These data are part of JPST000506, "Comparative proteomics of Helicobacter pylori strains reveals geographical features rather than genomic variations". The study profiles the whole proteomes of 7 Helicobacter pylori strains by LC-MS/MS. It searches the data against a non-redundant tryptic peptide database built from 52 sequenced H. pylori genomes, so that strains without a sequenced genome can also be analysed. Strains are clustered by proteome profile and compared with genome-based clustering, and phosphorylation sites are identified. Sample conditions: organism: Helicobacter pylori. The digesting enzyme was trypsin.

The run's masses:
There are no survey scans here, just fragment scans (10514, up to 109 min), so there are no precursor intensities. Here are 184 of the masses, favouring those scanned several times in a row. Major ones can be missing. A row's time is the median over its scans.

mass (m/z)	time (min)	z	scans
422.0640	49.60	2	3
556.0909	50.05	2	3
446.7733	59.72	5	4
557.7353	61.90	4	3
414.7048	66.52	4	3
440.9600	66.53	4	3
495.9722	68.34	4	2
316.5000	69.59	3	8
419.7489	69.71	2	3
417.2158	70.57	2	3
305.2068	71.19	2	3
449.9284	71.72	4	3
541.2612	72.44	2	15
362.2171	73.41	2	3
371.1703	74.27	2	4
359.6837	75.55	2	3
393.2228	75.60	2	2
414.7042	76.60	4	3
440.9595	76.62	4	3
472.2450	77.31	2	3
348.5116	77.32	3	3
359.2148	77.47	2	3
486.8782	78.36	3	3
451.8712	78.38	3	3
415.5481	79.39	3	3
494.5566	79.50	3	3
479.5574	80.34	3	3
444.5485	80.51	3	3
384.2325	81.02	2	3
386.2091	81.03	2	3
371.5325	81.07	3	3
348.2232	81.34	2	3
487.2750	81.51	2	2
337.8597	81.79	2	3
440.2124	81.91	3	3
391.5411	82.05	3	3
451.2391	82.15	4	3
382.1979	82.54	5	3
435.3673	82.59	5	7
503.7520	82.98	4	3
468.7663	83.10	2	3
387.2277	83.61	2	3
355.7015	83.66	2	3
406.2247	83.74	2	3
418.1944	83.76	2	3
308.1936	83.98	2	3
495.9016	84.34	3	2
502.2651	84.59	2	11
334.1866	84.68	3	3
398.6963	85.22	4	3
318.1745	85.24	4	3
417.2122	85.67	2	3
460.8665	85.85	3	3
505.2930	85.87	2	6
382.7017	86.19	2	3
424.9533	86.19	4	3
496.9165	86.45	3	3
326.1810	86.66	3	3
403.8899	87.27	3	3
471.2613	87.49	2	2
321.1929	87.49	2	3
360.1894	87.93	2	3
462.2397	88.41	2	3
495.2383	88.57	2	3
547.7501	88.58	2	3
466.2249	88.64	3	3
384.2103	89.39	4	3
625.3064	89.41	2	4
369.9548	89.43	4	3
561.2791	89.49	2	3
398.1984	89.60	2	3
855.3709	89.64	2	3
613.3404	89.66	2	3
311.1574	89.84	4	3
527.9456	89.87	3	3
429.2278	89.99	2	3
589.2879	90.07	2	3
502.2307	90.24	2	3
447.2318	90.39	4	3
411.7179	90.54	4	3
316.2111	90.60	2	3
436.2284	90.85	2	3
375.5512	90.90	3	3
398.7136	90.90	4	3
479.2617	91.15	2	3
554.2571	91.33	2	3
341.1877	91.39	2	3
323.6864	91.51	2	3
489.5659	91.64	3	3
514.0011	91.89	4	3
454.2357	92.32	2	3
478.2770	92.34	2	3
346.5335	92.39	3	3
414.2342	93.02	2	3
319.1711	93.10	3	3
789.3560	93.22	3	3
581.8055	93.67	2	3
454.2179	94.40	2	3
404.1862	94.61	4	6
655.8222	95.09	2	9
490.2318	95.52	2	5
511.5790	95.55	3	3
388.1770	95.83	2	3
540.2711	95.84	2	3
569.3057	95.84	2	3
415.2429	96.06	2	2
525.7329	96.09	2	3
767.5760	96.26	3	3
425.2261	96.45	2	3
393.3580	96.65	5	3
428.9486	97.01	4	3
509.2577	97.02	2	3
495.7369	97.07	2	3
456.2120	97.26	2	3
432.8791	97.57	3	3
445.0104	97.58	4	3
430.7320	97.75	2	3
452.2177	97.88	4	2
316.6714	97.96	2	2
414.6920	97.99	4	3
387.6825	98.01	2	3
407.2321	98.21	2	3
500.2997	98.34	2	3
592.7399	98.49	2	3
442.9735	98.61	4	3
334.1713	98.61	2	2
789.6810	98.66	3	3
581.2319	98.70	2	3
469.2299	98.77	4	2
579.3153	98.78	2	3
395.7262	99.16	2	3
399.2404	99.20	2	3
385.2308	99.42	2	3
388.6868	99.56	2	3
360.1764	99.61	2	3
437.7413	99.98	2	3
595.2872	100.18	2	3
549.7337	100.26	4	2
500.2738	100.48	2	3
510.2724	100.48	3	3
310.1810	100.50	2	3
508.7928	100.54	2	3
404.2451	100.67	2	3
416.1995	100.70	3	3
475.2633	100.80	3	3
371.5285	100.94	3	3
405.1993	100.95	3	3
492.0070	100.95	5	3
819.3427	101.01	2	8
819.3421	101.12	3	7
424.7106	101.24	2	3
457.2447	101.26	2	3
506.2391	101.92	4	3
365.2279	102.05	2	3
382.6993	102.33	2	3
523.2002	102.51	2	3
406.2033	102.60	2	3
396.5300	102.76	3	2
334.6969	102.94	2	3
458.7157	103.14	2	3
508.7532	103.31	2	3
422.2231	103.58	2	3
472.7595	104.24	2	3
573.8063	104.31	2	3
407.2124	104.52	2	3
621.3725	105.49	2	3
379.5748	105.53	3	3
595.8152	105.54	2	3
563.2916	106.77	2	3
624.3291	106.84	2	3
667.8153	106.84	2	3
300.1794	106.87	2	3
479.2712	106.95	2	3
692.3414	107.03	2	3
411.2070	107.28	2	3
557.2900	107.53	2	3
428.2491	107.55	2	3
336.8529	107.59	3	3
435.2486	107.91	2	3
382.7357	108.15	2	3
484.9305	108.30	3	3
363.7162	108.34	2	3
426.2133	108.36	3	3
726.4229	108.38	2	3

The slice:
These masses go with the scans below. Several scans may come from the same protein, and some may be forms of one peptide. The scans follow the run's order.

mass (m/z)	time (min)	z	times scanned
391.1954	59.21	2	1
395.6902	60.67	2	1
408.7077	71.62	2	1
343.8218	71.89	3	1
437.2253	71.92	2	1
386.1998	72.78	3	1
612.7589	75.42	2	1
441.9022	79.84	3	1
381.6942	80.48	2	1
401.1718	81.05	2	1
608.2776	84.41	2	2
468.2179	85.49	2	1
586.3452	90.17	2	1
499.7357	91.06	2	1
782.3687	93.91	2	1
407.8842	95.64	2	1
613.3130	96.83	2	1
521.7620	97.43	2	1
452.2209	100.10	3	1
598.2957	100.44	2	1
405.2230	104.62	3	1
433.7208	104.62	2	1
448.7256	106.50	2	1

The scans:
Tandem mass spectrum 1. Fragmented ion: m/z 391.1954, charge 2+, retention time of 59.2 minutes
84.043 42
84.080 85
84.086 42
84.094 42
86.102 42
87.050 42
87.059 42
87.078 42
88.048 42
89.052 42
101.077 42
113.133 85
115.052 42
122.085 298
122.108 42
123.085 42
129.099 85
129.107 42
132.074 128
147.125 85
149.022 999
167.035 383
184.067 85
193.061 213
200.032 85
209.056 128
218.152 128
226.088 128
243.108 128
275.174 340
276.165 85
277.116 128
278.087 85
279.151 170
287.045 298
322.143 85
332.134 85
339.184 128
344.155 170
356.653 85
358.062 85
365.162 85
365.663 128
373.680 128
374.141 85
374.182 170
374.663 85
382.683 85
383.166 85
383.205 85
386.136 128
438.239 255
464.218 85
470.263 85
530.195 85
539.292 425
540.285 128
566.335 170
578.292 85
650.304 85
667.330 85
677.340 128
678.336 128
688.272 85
Match: NQTYGAK, 0.99
Source protein: Heme transporter BhuA (bhuA_1, A0AAD1DAA1)
Peak identities: 218.152 is y2, 275.174 is y3, 438.239 is y4, 539.292 is y5, 667.330 is y6, 243.108 is b2, 344.155 is b3, 129.107 is y1-H2O, 650.304 is y6-NH3, 226.088 is b2-NH3, 87.059 is a1, 382.683 is p-NH3++, 322.143 is internal TYG, 84.043 is imm Q-NH3, 84.080 is imm K-NH3

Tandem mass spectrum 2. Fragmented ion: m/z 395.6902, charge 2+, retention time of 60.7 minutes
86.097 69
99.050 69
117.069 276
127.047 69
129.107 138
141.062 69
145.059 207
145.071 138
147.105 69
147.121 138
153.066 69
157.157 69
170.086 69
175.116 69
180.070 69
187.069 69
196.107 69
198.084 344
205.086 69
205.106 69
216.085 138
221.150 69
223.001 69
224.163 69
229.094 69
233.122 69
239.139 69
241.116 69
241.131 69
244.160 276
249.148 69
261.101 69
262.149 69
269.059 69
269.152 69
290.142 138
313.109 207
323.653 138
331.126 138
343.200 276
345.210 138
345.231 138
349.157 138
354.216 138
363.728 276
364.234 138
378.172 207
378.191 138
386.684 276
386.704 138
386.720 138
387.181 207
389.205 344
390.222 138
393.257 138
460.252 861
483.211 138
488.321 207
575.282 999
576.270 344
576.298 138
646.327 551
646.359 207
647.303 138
Match: GSADAVRD, 0.90
Source protein: Catalase (katA, P77872)
Peak identities: 290.142 is y2, 389.205 is y3, 460.252 is y4, 575.282 is y5, 646.327 is y6, 323.653 is y6++, 145.059 is b2, 331.126 is b4, 127.047 is b2-H2O, 198.084 is b3-H2O, 313.109 is b4-H2O, 483.211 is b6-H2O, 117.069 is a2, 386.684 is p-H2O++, 387.181 is p-NH3++, 187.069 is internal AD

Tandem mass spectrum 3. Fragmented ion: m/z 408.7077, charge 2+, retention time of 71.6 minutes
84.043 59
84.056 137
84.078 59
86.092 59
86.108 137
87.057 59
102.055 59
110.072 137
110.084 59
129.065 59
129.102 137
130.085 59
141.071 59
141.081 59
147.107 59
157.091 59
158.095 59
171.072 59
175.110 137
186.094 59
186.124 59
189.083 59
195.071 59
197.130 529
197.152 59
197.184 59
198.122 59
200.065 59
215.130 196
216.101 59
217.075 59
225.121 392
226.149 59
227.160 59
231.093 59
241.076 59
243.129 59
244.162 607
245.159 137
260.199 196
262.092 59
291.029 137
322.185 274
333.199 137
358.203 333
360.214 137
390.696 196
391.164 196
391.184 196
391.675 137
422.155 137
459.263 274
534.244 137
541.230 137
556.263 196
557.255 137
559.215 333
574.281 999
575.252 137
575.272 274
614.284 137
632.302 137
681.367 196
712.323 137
Match: ELDTNPK, 0.85
Source protein: Transporter (F7218_06100, A0A7K1P1G5)
Peak identities: 147.107 is y1, 244.162 is y2, 358.203 is y3, 459.263 is y4, 574.281 is y5, 243.129 is b2, 129.102 is y1-H2O, 130.085 is y1-NH3, 226.149 is y2-H2O, 556.263 is y5-H2O, 557.255 is y5-NH3, 225.121 is b2-H2O, 102.055 is a1, 215.130 is a2, 84.043 is imm E-H2O, 84.078 is imm K-NH3, 86.092 is imm L/I

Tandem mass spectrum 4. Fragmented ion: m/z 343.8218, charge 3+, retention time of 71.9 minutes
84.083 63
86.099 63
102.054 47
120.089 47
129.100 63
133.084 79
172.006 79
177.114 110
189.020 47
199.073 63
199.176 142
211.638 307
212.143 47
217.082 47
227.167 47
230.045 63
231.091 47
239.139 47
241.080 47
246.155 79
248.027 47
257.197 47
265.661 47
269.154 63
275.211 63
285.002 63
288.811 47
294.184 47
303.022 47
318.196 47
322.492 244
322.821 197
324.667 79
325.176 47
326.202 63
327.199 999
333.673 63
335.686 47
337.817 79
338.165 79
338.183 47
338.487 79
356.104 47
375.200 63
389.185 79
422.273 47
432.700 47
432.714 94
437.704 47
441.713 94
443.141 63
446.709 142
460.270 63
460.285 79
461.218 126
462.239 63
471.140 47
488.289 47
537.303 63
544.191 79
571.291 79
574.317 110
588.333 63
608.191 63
Match: M(ox)SEEDFKK, 0.99
Source protein: DUF1104 domain-containing protein (HPKE_08850, A0A7G1HTA1)
Peak identities: 275.211 is y2, 422.273 is y3, 211.638 is y3++, 537.303 is y4, 269.154 is y4++, 333.673 is y5++, 441.713 is y7++, 608.191 is b5, 129.100 is y1-H2O, 257.197 is y2-H2O, 324.667 is y5-H2O++, 389.185 is y6-H2O++, 432.714 is y7-H2O++, 544.191 is b5-CH4SO, 322.492 is p-CH4SO+++, 337.817 is p-H2O+++, 84.083 is imm K-NH3, 102.054 is imm E, 212.143 is y3++ isotope, 322.821 is p-CH4SO+++ isotope

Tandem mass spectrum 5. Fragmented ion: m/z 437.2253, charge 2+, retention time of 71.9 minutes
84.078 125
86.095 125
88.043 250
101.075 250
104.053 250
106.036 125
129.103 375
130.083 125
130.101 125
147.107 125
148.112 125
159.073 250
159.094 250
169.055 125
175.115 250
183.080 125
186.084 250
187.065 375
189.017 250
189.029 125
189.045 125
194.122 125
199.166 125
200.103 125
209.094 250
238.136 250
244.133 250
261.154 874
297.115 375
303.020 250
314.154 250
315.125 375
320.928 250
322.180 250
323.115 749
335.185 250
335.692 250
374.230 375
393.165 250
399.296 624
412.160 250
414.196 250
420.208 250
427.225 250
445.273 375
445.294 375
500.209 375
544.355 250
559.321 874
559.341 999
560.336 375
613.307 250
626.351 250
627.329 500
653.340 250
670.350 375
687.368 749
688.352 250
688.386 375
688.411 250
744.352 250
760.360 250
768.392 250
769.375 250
Match: DAQNALNK, 0.99
Source protein: Outer inflammatory protein (oipA, A0A387K3I7)
Peak identities: 147.107 is y1, 261.154 is y2, 374.230 is y3, 445.273 is y4, 559.321 is y5, 687.368 is y6, 187.065 is b2, 315.125 is b3, 500.209 is b5, 613.307 is b6, 129.103 is y1-H2O, 130.083 is y1-NH3, 244.133 is y2-NH3, 670.350 is y6-NH3, 335.692 is y6-NH3++, 169.055 is b2-H2O, 297.115 is b3-H2O, 412.160 is b4-NH3, 88.043 is a1, 159.073 is a2, 427.225 is internal QNAL, 84.078 is imm K-NH3, 86.095 is imm L/I

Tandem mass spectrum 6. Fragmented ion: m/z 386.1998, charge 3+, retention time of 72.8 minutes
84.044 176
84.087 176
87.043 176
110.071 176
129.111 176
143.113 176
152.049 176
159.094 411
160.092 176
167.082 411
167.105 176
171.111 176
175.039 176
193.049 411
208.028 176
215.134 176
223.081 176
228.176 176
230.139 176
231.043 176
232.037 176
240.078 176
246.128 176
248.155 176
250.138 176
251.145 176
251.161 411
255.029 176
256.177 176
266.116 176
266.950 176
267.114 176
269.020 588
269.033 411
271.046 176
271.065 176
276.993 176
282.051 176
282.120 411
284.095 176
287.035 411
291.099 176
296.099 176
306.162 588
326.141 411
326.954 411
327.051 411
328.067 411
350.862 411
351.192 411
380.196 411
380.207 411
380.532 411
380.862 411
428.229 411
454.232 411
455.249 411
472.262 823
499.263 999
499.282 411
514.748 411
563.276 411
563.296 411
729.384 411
Match: RVESWAH(cam)SK, 0.30 / RVESWAHSK(cam), 0.15
Same sequence; the site is what is uncertain.
Source protein: Fumarate reductase iron-sulfur subunit (frdB, A0A0B2EXE0), if the peptide is right
Peak identities, assuming the first: 428.229 is y3, 499.263 is y4, 250.138 is y4++, 256.177 is b2, 472.262 is b4, 729.384 is b6, 454.232 is b4-H2O, 129.111 is a1, 228.176 is a2, 380.196 is p-H2O+++, 380.532 is p-NH3+++, 84.044 is imm E-H2O, 110.071 is imm H, 159.094 is imm W, 380.862 is p-NH3+++ isotope

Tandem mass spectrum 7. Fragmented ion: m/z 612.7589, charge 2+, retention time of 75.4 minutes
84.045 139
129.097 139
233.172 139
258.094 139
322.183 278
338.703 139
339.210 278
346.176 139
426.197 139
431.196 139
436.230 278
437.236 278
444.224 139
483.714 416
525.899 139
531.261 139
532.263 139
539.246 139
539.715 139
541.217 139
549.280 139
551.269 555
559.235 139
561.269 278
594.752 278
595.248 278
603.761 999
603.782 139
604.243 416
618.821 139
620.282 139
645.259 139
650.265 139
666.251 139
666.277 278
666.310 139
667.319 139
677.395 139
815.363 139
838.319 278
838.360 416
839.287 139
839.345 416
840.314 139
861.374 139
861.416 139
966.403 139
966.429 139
Match: EEKGDN(deam)DNFR, 0.95
Source protein: Urease subunit beta (ureB, P69996)
Peak identities: 322.183 is y2, 436.230 is y3, 551.269 is y4, 666.277 is y5, 838.319 is y7, 966.429 is y8, 483.714 is y8++, 444.224 is b4, 559.235 is b5, 539.246 is y9-H2O++, 539.715 is y9-NH3++, 426.197 is b4-H2O, 541.217 is b5-H2O, 603.761 is p-H2O++, 604.243 is p-NH3++, 84.045 is imm E-H2O

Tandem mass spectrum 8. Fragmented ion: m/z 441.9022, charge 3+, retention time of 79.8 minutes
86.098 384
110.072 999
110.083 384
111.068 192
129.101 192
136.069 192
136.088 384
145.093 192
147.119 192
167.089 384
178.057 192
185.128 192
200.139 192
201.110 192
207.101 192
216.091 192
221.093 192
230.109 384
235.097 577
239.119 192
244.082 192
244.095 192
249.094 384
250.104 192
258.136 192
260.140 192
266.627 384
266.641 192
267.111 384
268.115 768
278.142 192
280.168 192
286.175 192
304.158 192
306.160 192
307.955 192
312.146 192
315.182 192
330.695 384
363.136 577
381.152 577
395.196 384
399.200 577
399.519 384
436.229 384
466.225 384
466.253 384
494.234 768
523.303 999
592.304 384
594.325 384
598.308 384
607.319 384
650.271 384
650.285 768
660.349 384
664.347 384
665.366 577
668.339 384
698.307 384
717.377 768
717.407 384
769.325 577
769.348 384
Match: HENIIGHGYRK, 0.99
Source protein: Malate:quinone oxidoreductase (mqo, O24913)
Peak identities: 523.303 is y4, 660.349 is y5, 330.695 is y5++, 717.377 is y6, 315.182 is y8+++, 267.111 is b2, 381.152 is b3, 494.234 is b4, 607.319 is b5, 304.158 is b5++, 664.347 is b6, 129.101 is y1-H2O, 249.094 is b2-H2O, 363.136 is b3-H2O, 239.119 is a2, 436.229 is p-NH3+++, 86.098 is imm L/I, 110.072 is imm H

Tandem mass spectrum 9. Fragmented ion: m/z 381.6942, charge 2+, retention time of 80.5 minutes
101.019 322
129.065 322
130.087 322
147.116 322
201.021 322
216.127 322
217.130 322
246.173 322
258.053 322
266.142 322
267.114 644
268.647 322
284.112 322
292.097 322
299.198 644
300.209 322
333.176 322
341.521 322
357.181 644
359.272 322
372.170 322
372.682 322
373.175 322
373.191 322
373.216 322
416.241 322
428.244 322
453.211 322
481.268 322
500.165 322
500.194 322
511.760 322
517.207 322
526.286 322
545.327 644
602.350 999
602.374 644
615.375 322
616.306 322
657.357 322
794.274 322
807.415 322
Match: C(cam)GGELVK, 0.99
Source protein: DNA topoisomerase 1 (topA, P55991)
Peak identities: 147.116 is y1, 246.173 is y2, 359.272 is y3, 545.327 is y5, 602.350 is y6, 517.207 is b5, 130.087 is y1-NH3, 372.682 is p-H2O++, 373.175 is p-NH3++, 357.181 is internal GGEL

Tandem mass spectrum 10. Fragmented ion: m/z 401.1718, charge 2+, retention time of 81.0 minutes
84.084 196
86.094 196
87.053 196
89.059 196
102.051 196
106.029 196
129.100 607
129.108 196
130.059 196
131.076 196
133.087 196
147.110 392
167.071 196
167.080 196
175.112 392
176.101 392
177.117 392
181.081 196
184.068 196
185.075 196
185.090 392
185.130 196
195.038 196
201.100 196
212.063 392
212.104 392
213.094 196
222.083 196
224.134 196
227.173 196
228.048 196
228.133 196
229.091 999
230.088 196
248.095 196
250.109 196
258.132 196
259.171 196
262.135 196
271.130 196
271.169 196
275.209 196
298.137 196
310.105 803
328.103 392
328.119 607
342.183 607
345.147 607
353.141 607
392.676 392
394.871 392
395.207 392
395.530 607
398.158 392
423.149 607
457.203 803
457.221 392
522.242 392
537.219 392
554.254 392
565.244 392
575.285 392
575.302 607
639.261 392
Match: NNIDPND, 0.95
Source protein: Heme transporter BhuA (bhuA_1, A0AAD1DAA1)
Peak identities: 248.095 is y2, 345.147 is y3, 229.091 is b2, 342.183 is b3, 457.203 is b4, 554.254 is b5, 230.088 is y2-H2O, 328.119 is y3-NH3, 212.063 is b2-NH3, 537.219 is b5-NH3, 87.053 is a1, 201.100 is a2, 392.676 is p-NH3++, 86.094 is imm L/I

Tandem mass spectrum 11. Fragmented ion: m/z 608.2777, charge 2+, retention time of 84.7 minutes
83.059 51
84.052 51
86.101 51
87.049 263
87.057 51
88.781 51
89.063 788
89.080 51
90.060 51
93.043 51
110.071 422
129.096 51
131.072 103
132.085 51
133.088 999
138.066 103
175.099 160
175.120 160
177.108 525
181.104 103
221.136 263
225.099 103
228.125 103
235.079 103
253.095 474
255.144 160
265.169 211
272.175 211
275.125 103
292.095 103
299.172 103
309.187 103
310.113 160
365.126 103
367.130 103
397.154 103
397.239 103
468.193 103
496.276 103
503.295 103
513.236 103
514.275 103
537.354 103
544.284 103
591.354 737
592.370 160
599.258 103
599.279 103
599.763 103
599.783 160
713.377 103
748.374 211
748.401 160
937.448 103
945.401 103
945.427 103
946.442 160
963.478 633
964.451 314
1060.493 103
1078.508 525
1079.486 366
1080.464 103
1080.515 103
Match: HDGGTSFNQPR, 0.99
Source protein: Heme transporter BhuA (bhuA_1, A0AAD1DAA1)
Peak identities: 175.120 is y1, 272.175 is y2, 514.275 is y4, 748.374 is y6, 963.478 is y9, 1078.508 is y10, 253.095 is b2, 310.113 is b3, 367.130 is b4, 468.193 is b5, 255.144 is y2-NH3, 945.427 is y9-H2O, 946.442 is y9-NH3, 1060.493 is y10-H2O, 235.079 is b2-H2O, 292.095 is b3-H2O, 225.099 is a2, 599.279 is p-H2O++, 599.763 is p-NH3++, 87.057 is imm N, 110.071 is imm H

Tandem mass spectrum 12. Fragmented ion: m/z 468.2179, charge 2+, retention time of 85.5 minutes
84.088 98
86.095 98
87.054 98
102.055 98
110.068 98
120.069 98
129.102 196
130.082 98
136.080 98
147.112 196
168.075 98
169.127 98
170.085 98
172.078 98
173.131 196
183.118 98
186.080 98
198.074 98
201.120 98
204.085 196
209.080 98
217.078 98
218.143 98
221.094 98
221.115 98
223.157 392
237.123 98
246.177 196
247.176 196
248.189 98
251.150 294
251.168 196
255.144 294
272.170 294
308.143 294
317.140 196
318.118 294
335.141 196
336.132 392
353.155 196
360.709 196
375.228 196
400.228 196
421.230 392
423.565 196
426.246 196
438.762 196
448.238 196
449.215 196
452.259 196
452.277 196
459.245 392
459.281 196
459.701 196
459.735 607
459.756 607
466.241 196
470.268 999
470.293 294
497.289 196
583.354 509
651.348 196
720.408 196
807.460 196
Match: M(ox)HFEEVK, 0.85
Source protein: Transketolase (tkt, A0ABD7CB53)
Peak identities: 147.112 is y1, 246.177 is y2, 375.228 is y3, 651.348 is y5, 129.102 is y1-H2O, 130.082 is y1-NH3, 459.701 is p-NH3++, 102.055 is imm E

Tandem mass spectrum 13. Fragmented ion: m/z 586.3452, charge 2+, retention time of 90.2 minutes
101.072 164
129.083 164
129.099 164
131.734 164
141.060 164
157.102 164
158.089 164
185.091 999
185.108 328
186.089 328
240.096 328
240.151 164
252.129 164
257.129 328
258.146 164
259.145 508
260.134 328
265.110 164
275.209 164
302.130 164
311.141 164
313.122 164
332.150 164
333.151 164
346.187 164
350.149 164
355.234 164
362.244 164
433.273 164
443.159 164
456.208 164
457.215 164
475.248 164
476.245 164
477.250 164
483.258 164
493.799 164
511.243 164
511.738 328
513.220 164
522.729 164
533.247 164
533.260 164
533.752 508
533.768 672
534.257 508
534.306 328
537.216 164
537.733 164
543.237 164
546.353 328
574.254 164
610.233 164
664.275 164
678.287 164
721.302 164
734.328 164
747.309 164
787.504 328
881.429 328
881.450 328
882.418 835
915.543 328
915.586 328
Match: NAAQAGIIASKK, 0.99
Source protein: Vacuolating cytotoxin autotransporter (vacA, A0A286P1C3)
Peak identities: 275.209 is y2, 362.244 is y3, 433.273 is y4, 546.353 is y5, 787.504 is y8, 915.543 is y9, 493.799 is y10++, 186.089 is b2, 257.129 is b3, 456.208 is b5, 129.099 is y1-H2O, 240.096 is b3-NH3, 158.089 is a2, 101.072 is imm Q

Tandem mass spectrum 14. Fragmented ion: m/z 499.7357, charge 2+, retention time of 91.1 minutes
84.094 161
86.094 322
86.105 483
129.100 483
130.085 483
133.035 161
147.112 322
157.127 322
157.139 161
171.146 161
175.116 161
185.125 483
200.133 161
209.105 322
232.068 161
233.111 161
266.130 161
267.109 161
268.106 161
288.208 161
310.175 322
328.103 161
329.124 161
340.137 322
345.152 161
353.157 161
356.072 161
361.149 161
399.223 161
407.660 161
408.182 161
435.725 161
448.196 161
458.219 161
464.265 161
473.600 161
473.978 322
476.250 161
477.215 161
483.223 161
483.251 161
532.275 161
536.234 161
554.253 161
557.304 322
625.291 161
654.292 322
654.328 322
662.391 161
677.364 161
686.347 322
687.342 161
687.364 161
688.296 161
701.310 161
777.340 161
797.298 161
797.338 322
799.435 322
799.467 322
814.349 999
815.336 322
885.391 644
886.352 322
Match: LAC(cam)TNEYK, 0.99
Source protein: ATP synthase gamma chain (atpG, P56082)
Peak identities: 147.112 is y1, 310.175 is y2, 654.292 is y5, 814.349 is y6, 407.660 is y6++, 885.391 is y7, 185.125 is b2, 345.152 is b3, 129.100 is y1-H2O, 130.085 is y1-NH3, 536.234 is y4-NH3, 797.298 is y6-NH3, 157.139 is a2, 86.094 is imm L/I

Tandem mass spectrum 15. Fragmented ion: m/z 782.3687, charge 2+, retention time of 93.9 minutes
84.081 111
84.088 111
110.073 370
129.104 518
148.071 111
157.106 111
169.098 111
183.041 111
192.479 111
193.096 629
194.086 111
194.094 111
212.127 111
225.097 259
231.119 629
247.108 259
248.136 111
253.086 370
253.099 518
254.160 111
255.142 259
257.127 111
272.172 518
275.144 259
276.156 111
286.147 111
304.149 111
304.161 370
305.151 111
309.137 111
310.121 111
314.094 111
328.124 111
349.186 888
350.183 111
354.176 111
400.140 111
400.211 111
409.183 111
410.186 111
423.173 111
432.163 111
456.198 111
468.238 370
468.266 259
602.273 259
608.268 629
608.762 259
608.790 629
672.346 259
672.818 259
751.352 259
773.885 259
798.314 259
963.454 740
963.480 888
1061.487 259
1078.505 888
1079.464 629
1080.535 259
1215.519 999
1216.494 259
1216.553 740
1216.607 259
Match: (cam)-YKHDGGTSFNQPR, 0.25 / YK(cam)HDGGTSFNQPR, 0.10
Same sequence; the site is what is uncertain.
Source protein: Heme transporter BhuA (bhuA_1, A0AAD1DAA1), if the peptide is right
Peak identities, assuming the first: 272.172 is y2, 963.454 is y9, 1078.505 is y10, 1215.519 is y11, 608.268 is y11++, 672.346 is y12++, 349.186 is b2, 157.106 is y1-H2O, 254.160 is y2-H2O, 255.142 is y2-NH3, 1061.487 is y10-NH3, 468.238 is b3-H2O, 193.096 is a1, 773.885 is p-NH3++, 84.081 is imm K-NH3, 110.073 is imm H, 350.183 is b2 isotope, 608.762 is y11++ isotope

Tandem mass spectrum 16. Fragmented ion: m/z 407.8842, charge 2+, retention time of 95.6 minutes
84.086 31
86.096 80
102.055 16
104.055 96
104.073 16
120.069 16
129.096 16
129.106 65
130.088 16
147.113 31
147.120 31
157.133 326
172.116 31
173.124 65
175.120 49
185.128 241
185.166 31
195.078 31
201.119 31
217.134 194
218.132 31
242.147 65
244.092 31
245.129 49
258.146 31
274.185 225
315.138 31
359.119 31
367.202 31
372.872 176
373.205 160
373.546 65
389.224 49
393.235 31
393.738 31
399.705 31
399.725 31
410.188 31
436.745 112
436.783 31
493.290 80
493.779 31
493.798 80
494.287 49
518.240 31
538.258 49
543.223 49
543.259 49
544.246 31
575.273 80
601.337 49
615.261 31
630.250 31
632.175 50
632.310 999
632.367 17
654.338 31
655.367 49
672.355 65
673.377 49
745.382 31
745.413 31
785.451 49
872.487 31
Match: no confident match

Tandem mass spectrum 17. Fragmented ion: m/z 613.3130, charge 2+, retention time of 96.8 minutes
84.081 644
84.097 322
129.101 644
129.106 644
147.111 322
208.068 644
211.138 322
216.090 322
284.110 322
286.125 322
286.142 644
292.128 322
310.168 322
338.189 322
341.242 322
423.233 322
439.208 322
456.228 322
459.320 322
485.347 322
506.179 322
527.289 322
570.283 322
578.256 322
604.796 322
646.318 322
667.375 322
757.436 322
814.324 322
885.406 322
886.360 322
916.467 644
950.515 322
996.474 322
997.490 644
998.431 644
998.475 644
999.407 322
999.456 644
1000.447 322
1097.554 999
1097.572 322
Against scan 14, this peptide measures about 227.15 Da heavier. Recurring here: scan 14's y1, y2 and y7.
Match: KVLAC(cam)TNEYK, 0.99
Source protein: ATP synthase gamma chain (atpG, P56082)
Peak identities: 147.111 is y1, 310.168 is y2, 439.208 is y3, 814.324 is y6, 885.406 is y7, 998.475 is y8, 1097.554 is y9, 341.242 is b3, 916.467 is b8, 129.101 is y1-H2O, 211.138 is b2-NH3, 604.796 is p-NH3++, 84.081 is imm K-NH3

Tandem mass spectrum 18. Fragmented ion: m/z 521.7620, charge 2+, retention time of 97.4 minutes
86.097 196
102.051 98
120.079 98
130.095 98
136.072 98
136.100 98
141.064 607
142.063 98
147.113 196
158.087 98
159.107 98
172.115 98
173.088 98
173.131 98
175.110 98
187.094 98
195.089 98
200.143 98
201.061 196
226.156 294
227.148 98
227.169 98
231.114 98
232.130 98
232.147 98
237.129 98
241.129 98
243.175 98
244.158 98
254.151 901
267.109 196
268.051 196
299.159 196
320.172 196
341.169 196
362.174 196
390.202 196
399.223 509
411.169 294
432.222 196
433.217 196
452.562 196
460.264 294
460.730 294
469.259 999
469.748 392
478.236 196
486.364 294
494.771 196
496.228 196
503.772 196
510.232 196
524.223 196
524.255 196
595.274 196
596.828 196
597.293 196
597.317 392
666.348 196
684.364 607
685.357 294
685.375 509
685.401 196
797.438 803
Match: no peptide assigned

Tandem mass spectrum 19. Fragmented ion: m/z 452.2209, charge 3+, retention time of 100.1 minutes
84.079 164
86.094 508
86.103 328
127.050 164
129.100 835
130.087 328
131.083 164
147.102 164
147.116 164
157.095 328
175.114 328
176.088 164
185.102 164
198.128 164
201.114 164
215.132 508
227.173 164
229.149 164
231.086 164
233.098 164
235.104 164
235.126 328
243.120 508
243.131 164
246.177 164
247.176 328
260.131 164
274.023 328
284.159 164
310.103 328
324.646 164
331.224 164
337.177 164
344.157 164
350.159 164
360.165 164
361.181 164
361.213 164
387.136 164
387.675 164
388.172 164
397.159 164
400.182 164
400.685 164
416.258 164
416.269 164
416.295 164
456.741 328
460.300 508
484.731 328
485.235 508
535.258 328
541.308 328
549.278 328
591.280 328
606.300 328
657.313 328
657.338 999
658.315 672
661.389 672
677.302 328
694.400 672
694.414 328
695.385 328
Match: GVETGGC(cam)PHTAIR, 0.99
Source protein: Urease accessory protein UreG (ureG, Q09066)
Peak identities: 175.114 is y1, 460.300 is y4, 694.400 is y6, 484.731 is y9++, 535.258 is y10++, 400.182 is y11+++, 157.095 is b2, 591.280 is y11-NH3++, 129.100 is a2, 86.094 is imm L/I

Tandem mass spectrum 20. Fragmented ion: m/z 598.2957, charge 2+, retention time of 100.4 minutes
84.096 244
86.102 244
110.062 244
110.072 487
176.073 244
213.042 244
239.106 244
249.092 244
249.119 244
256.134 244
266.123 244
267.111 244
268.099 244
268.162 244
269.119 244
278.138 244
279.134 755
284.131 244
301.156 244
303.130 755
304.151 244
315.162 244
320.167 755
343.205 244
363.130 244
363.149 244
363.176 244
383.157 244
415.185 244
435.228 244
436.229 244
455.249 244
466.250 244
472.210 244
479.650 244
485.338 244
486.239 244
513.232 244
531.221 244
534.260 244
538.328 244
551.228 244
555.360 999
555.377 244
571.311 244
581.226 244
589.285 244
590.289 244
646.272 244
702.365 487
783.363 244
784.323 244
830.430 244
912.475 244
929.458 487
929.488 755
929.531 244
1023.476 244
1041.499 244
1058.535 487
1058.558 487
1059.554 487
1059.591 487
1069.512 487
Match: HENIIGHGYR, 0.90
Source protein: Malate:quinone oxidoreductase (mqo, O24913)
Peak identities: 589.285 is y5, 702.365 is y6, 929.488 is y8, 1058.535 is y9, 267.111 is b2, 320.167 is y2-H2O, 912.475 is y8-NH3, 1041.499 is y9-NH3, 249.092 is b2-H2O, 363.149 is b3-H2O, 590.289 is b5-NH3, 239.106 is a2, 110.072 is imm H, 1059.554 is y9 isotope

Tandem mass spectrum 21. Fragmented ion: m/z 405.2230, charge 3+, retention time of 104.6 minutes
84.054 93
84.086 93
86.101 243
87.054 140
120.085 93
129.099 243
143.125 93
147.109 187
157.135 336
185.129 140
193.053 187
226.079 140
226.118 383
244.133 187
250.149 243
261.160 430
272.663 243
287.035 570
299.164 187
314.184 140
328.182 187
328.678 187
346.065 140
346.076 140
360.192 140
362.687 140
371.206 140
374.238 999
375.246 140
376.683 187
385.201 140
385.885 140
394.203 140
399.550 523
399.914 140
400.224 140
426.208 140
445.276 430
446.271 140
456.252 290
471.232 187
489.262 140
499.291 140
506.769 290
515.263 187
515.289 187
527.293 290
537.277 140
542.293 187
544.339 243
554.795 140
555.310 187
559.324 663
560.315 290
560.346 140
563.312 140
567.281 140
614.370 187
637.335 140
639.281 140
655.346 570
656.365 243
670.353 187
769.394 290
Against scan 5, the neutral mass is about 340.21 Da heavier. Recurring here: that scan's y1, y2, y3, y4 and y5. Moved by the same mass: that scan's b3 to 655.346 (b6 here).
Match: AIRDAQNALNK, 0.99
Source protein: Outer inflammatory protein (oipA, A0A387K3I7)
Peak identities: 147.109 is y1, 261.160 is y2, 374.238 is y3, 445.276 is y4, 559.324 is y5, 515.263 is y9++, 185.129 is b2, 456.252 is b4, 527.293 is b5, 655.346 is b6, 328.182 is b6++, 769.394 is b7, 385.201 is b7++, 129.099 is y1-H2O, 244.133 is y2-NH3, 542.293 is y5-NH3, 670.353 is y6-NH3, 371.206 is y7-NH3++, 506.769 is y9-NH3++, 563.312 is y10-NH3++, 637.335 is b6-H2O, 376.683 is b7-NH3++, 157.135 is a2, 499.291 is a5, 399.550 is p-NH3+++, 471.232 is internal RDAQ, 87.054 is imm N, 375.246 is y3 isotope

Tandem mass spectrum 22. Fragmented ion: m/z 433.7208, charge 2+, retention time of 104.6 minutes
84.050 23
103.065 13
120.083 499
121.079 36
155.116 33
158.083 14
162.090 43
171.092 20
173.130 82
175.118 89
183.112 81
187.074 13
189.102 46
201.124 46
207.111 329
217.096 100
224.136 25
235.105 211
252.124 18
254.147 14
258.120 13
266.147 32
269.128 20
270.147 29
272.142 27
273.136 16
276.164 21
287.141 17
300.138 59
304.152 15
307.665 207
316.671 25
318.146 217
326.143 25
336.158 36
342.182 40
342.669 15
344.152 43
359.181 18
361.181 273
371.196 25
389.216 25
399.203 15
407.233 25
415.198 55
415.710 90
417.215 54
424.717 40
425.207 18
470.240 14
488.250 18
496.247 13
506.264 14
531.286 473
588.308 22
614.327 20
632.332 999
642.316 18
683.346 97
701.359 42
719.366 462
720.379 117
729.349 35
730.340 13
Match: FSTVAGER, 0.99
Source protein: Catalase (katA, P77872)
Peak identities: 175.118 is y1, 361.181 is y3, 531.286 is y5, 266.147 is y5++, 632.332 is y6, 316.671 is y6++, 719.366 is y7, 235.105 is b2, 336.158 is b3, 506.264 is b5, 344.152 is y3-NH3, 614.327 is y6-H2O, 307.665 is y6-H2O++, 701.359 is y7-H2O, 217.096 is b2-H2O, 318.146 is b3-H2O, 417.215 is b4-H2O, 488.250 is b5-H2O, 207.111 is a2, 424.717 is p-H2O++, 425.207 is p-NH3++, 173.130 is internal TV-CO, 183.112 is internal TV-H2O, 187.074 is internal GE, 201.124 is internal TV, 120.083 is imm F, 720.379 is y7 isotope

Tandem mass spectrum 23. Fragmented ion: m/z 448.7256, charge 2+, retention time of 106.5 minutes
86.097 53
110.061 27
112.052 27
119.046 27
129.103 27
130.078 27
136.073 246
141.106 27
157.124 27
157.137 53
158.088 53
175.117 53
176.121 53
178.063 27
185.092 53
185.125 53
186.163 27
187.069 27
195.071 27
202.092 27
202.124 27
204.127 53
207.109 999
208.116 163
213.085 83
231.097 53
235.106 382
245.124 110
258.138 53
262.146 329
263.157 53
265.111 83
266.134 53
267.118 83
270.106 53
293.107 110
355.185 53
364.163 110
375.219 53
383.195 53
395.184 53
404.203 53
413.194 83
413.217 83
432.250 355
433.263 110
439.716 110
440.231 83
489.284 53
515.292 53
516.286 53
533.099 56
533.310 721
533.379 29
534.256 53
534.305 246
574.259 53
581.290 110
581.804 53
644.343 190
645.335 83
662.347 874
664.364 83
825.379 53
Match: AYETGISR, 0.99
Source protein: Uncharacterized protein (A0A0D3RKV4)
Peak identities: 175.117 is y1, 262.146 is y2, 375.219 is y3, 432.250 is y4, 533.310 is y5, 662.347 is y6, 825.379 is y7, 413.217 is y7++, 235.106 is b2, 364.163 is b3, 158.088 is y1-NH3, 245.124 is y2-NH3, 208.116 is y4-NH3++, 515.292 is y5-H2O, 516.286 is y5-NH3, 258.138 is y5-H2O++, 644.343 is y6-H2O, 645.335 is y6-NH3, 404.203 is y7-H2O++, 207.109 is a2, 439.716 is p-H2O++, 440.231 is p-NH3++, 213.085 is internal ET-H2O, 231.097 is internal ET, 293.107 is internal YE, 86.097 is imm L/I, 136.073 is imm Y, 534.305 is y5 isotope

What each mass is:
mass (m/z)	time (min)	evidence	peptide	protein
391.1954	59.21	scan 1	NQTYGAK	Heme transporter BhuA (A0AAD1DAA1)
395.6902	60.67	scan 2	GSADAVRD	katA
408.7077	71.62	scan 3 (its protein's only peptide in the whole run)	ELDTNPK	Transporter (A0A7K1P1G5) (rests on one peptide)
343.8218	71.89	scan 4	M(ox)SEEDFKK	DUF1104 domain-containing protein (A0A7G1HTA1)
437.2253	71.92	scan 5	DAQNALNK	oipA
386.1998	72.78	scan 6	RVESWAH(cam)SK (only a guess)	frdB, if the peptide is right
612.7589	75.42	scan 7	EEKGDN(deam)DNFR	ureB
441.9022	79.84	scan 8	HENIIGHGYRK	mqo
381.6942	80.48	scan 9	C(cam)GGELVK	topA
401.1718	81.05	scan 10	NNIDPND	Heme transporter BhuA (A0AAD1DAA1)
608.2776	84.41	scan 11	HDGGTSFNQPR	Heme transporter BhuA (A0AAD1DAA1)
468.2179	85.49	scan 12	M(ox)HFEEVK	tkt
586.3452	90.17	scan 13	NAAQAGIIASKK	vacA
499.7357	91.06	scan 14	LAC(cam)TNEYK	atpG
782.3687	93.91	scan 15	(cam)-YKHDGGTSFNQPR (only a guess)	Heme transporter BhuA (A0AAD1DAA1), if the peptide is right
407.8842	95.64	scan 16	unlabelled	-
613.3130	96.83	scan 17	KVLAC(cam)TNEYK	atpG
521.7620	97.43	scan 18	unlabelled	-
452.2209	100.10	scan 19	GVETGGC(cam)PHTAIR	ureG
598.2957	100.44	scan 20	HENIIGHGYR	mqo
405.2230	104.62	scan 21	AIRDAQNALNK	oipA
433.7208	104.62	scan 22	FSTVAGER	katA
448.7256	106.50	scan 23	AYETGISR	Uncharacterized protein (A0A0D3RKV4)

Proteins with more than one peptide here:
- Scans 1, 10 and 11: 3 peptides of Heme transporter BhuA (bhuA_1, A0AAD1DAA1). These scans cover residues 156-162, 310-320 and 495-501 of its 863 residues. Scan 15 may belong here too.
- Scans 2 and 22: 2 peptides of Catalase (katA, P77872). These scans cover residues 94-109 of its 505 residues.
- Scans 5 and 21: 2 peptides of Outer inflammatory protein (oipA, A0A387K3I7). These scans cover residues 70-80 of its 308 residues.
- Scans 8 and 20: 2 peptides of Malate:quinone oxidoreductase (mqo, O24913). These scans cover residues 150-160 of its 450 residues.
- Scans 14 and 17: 2 peptides of ATP synthase gamma chain (atpG, P56082). These scans cover residues 106-115 of its 301 residues.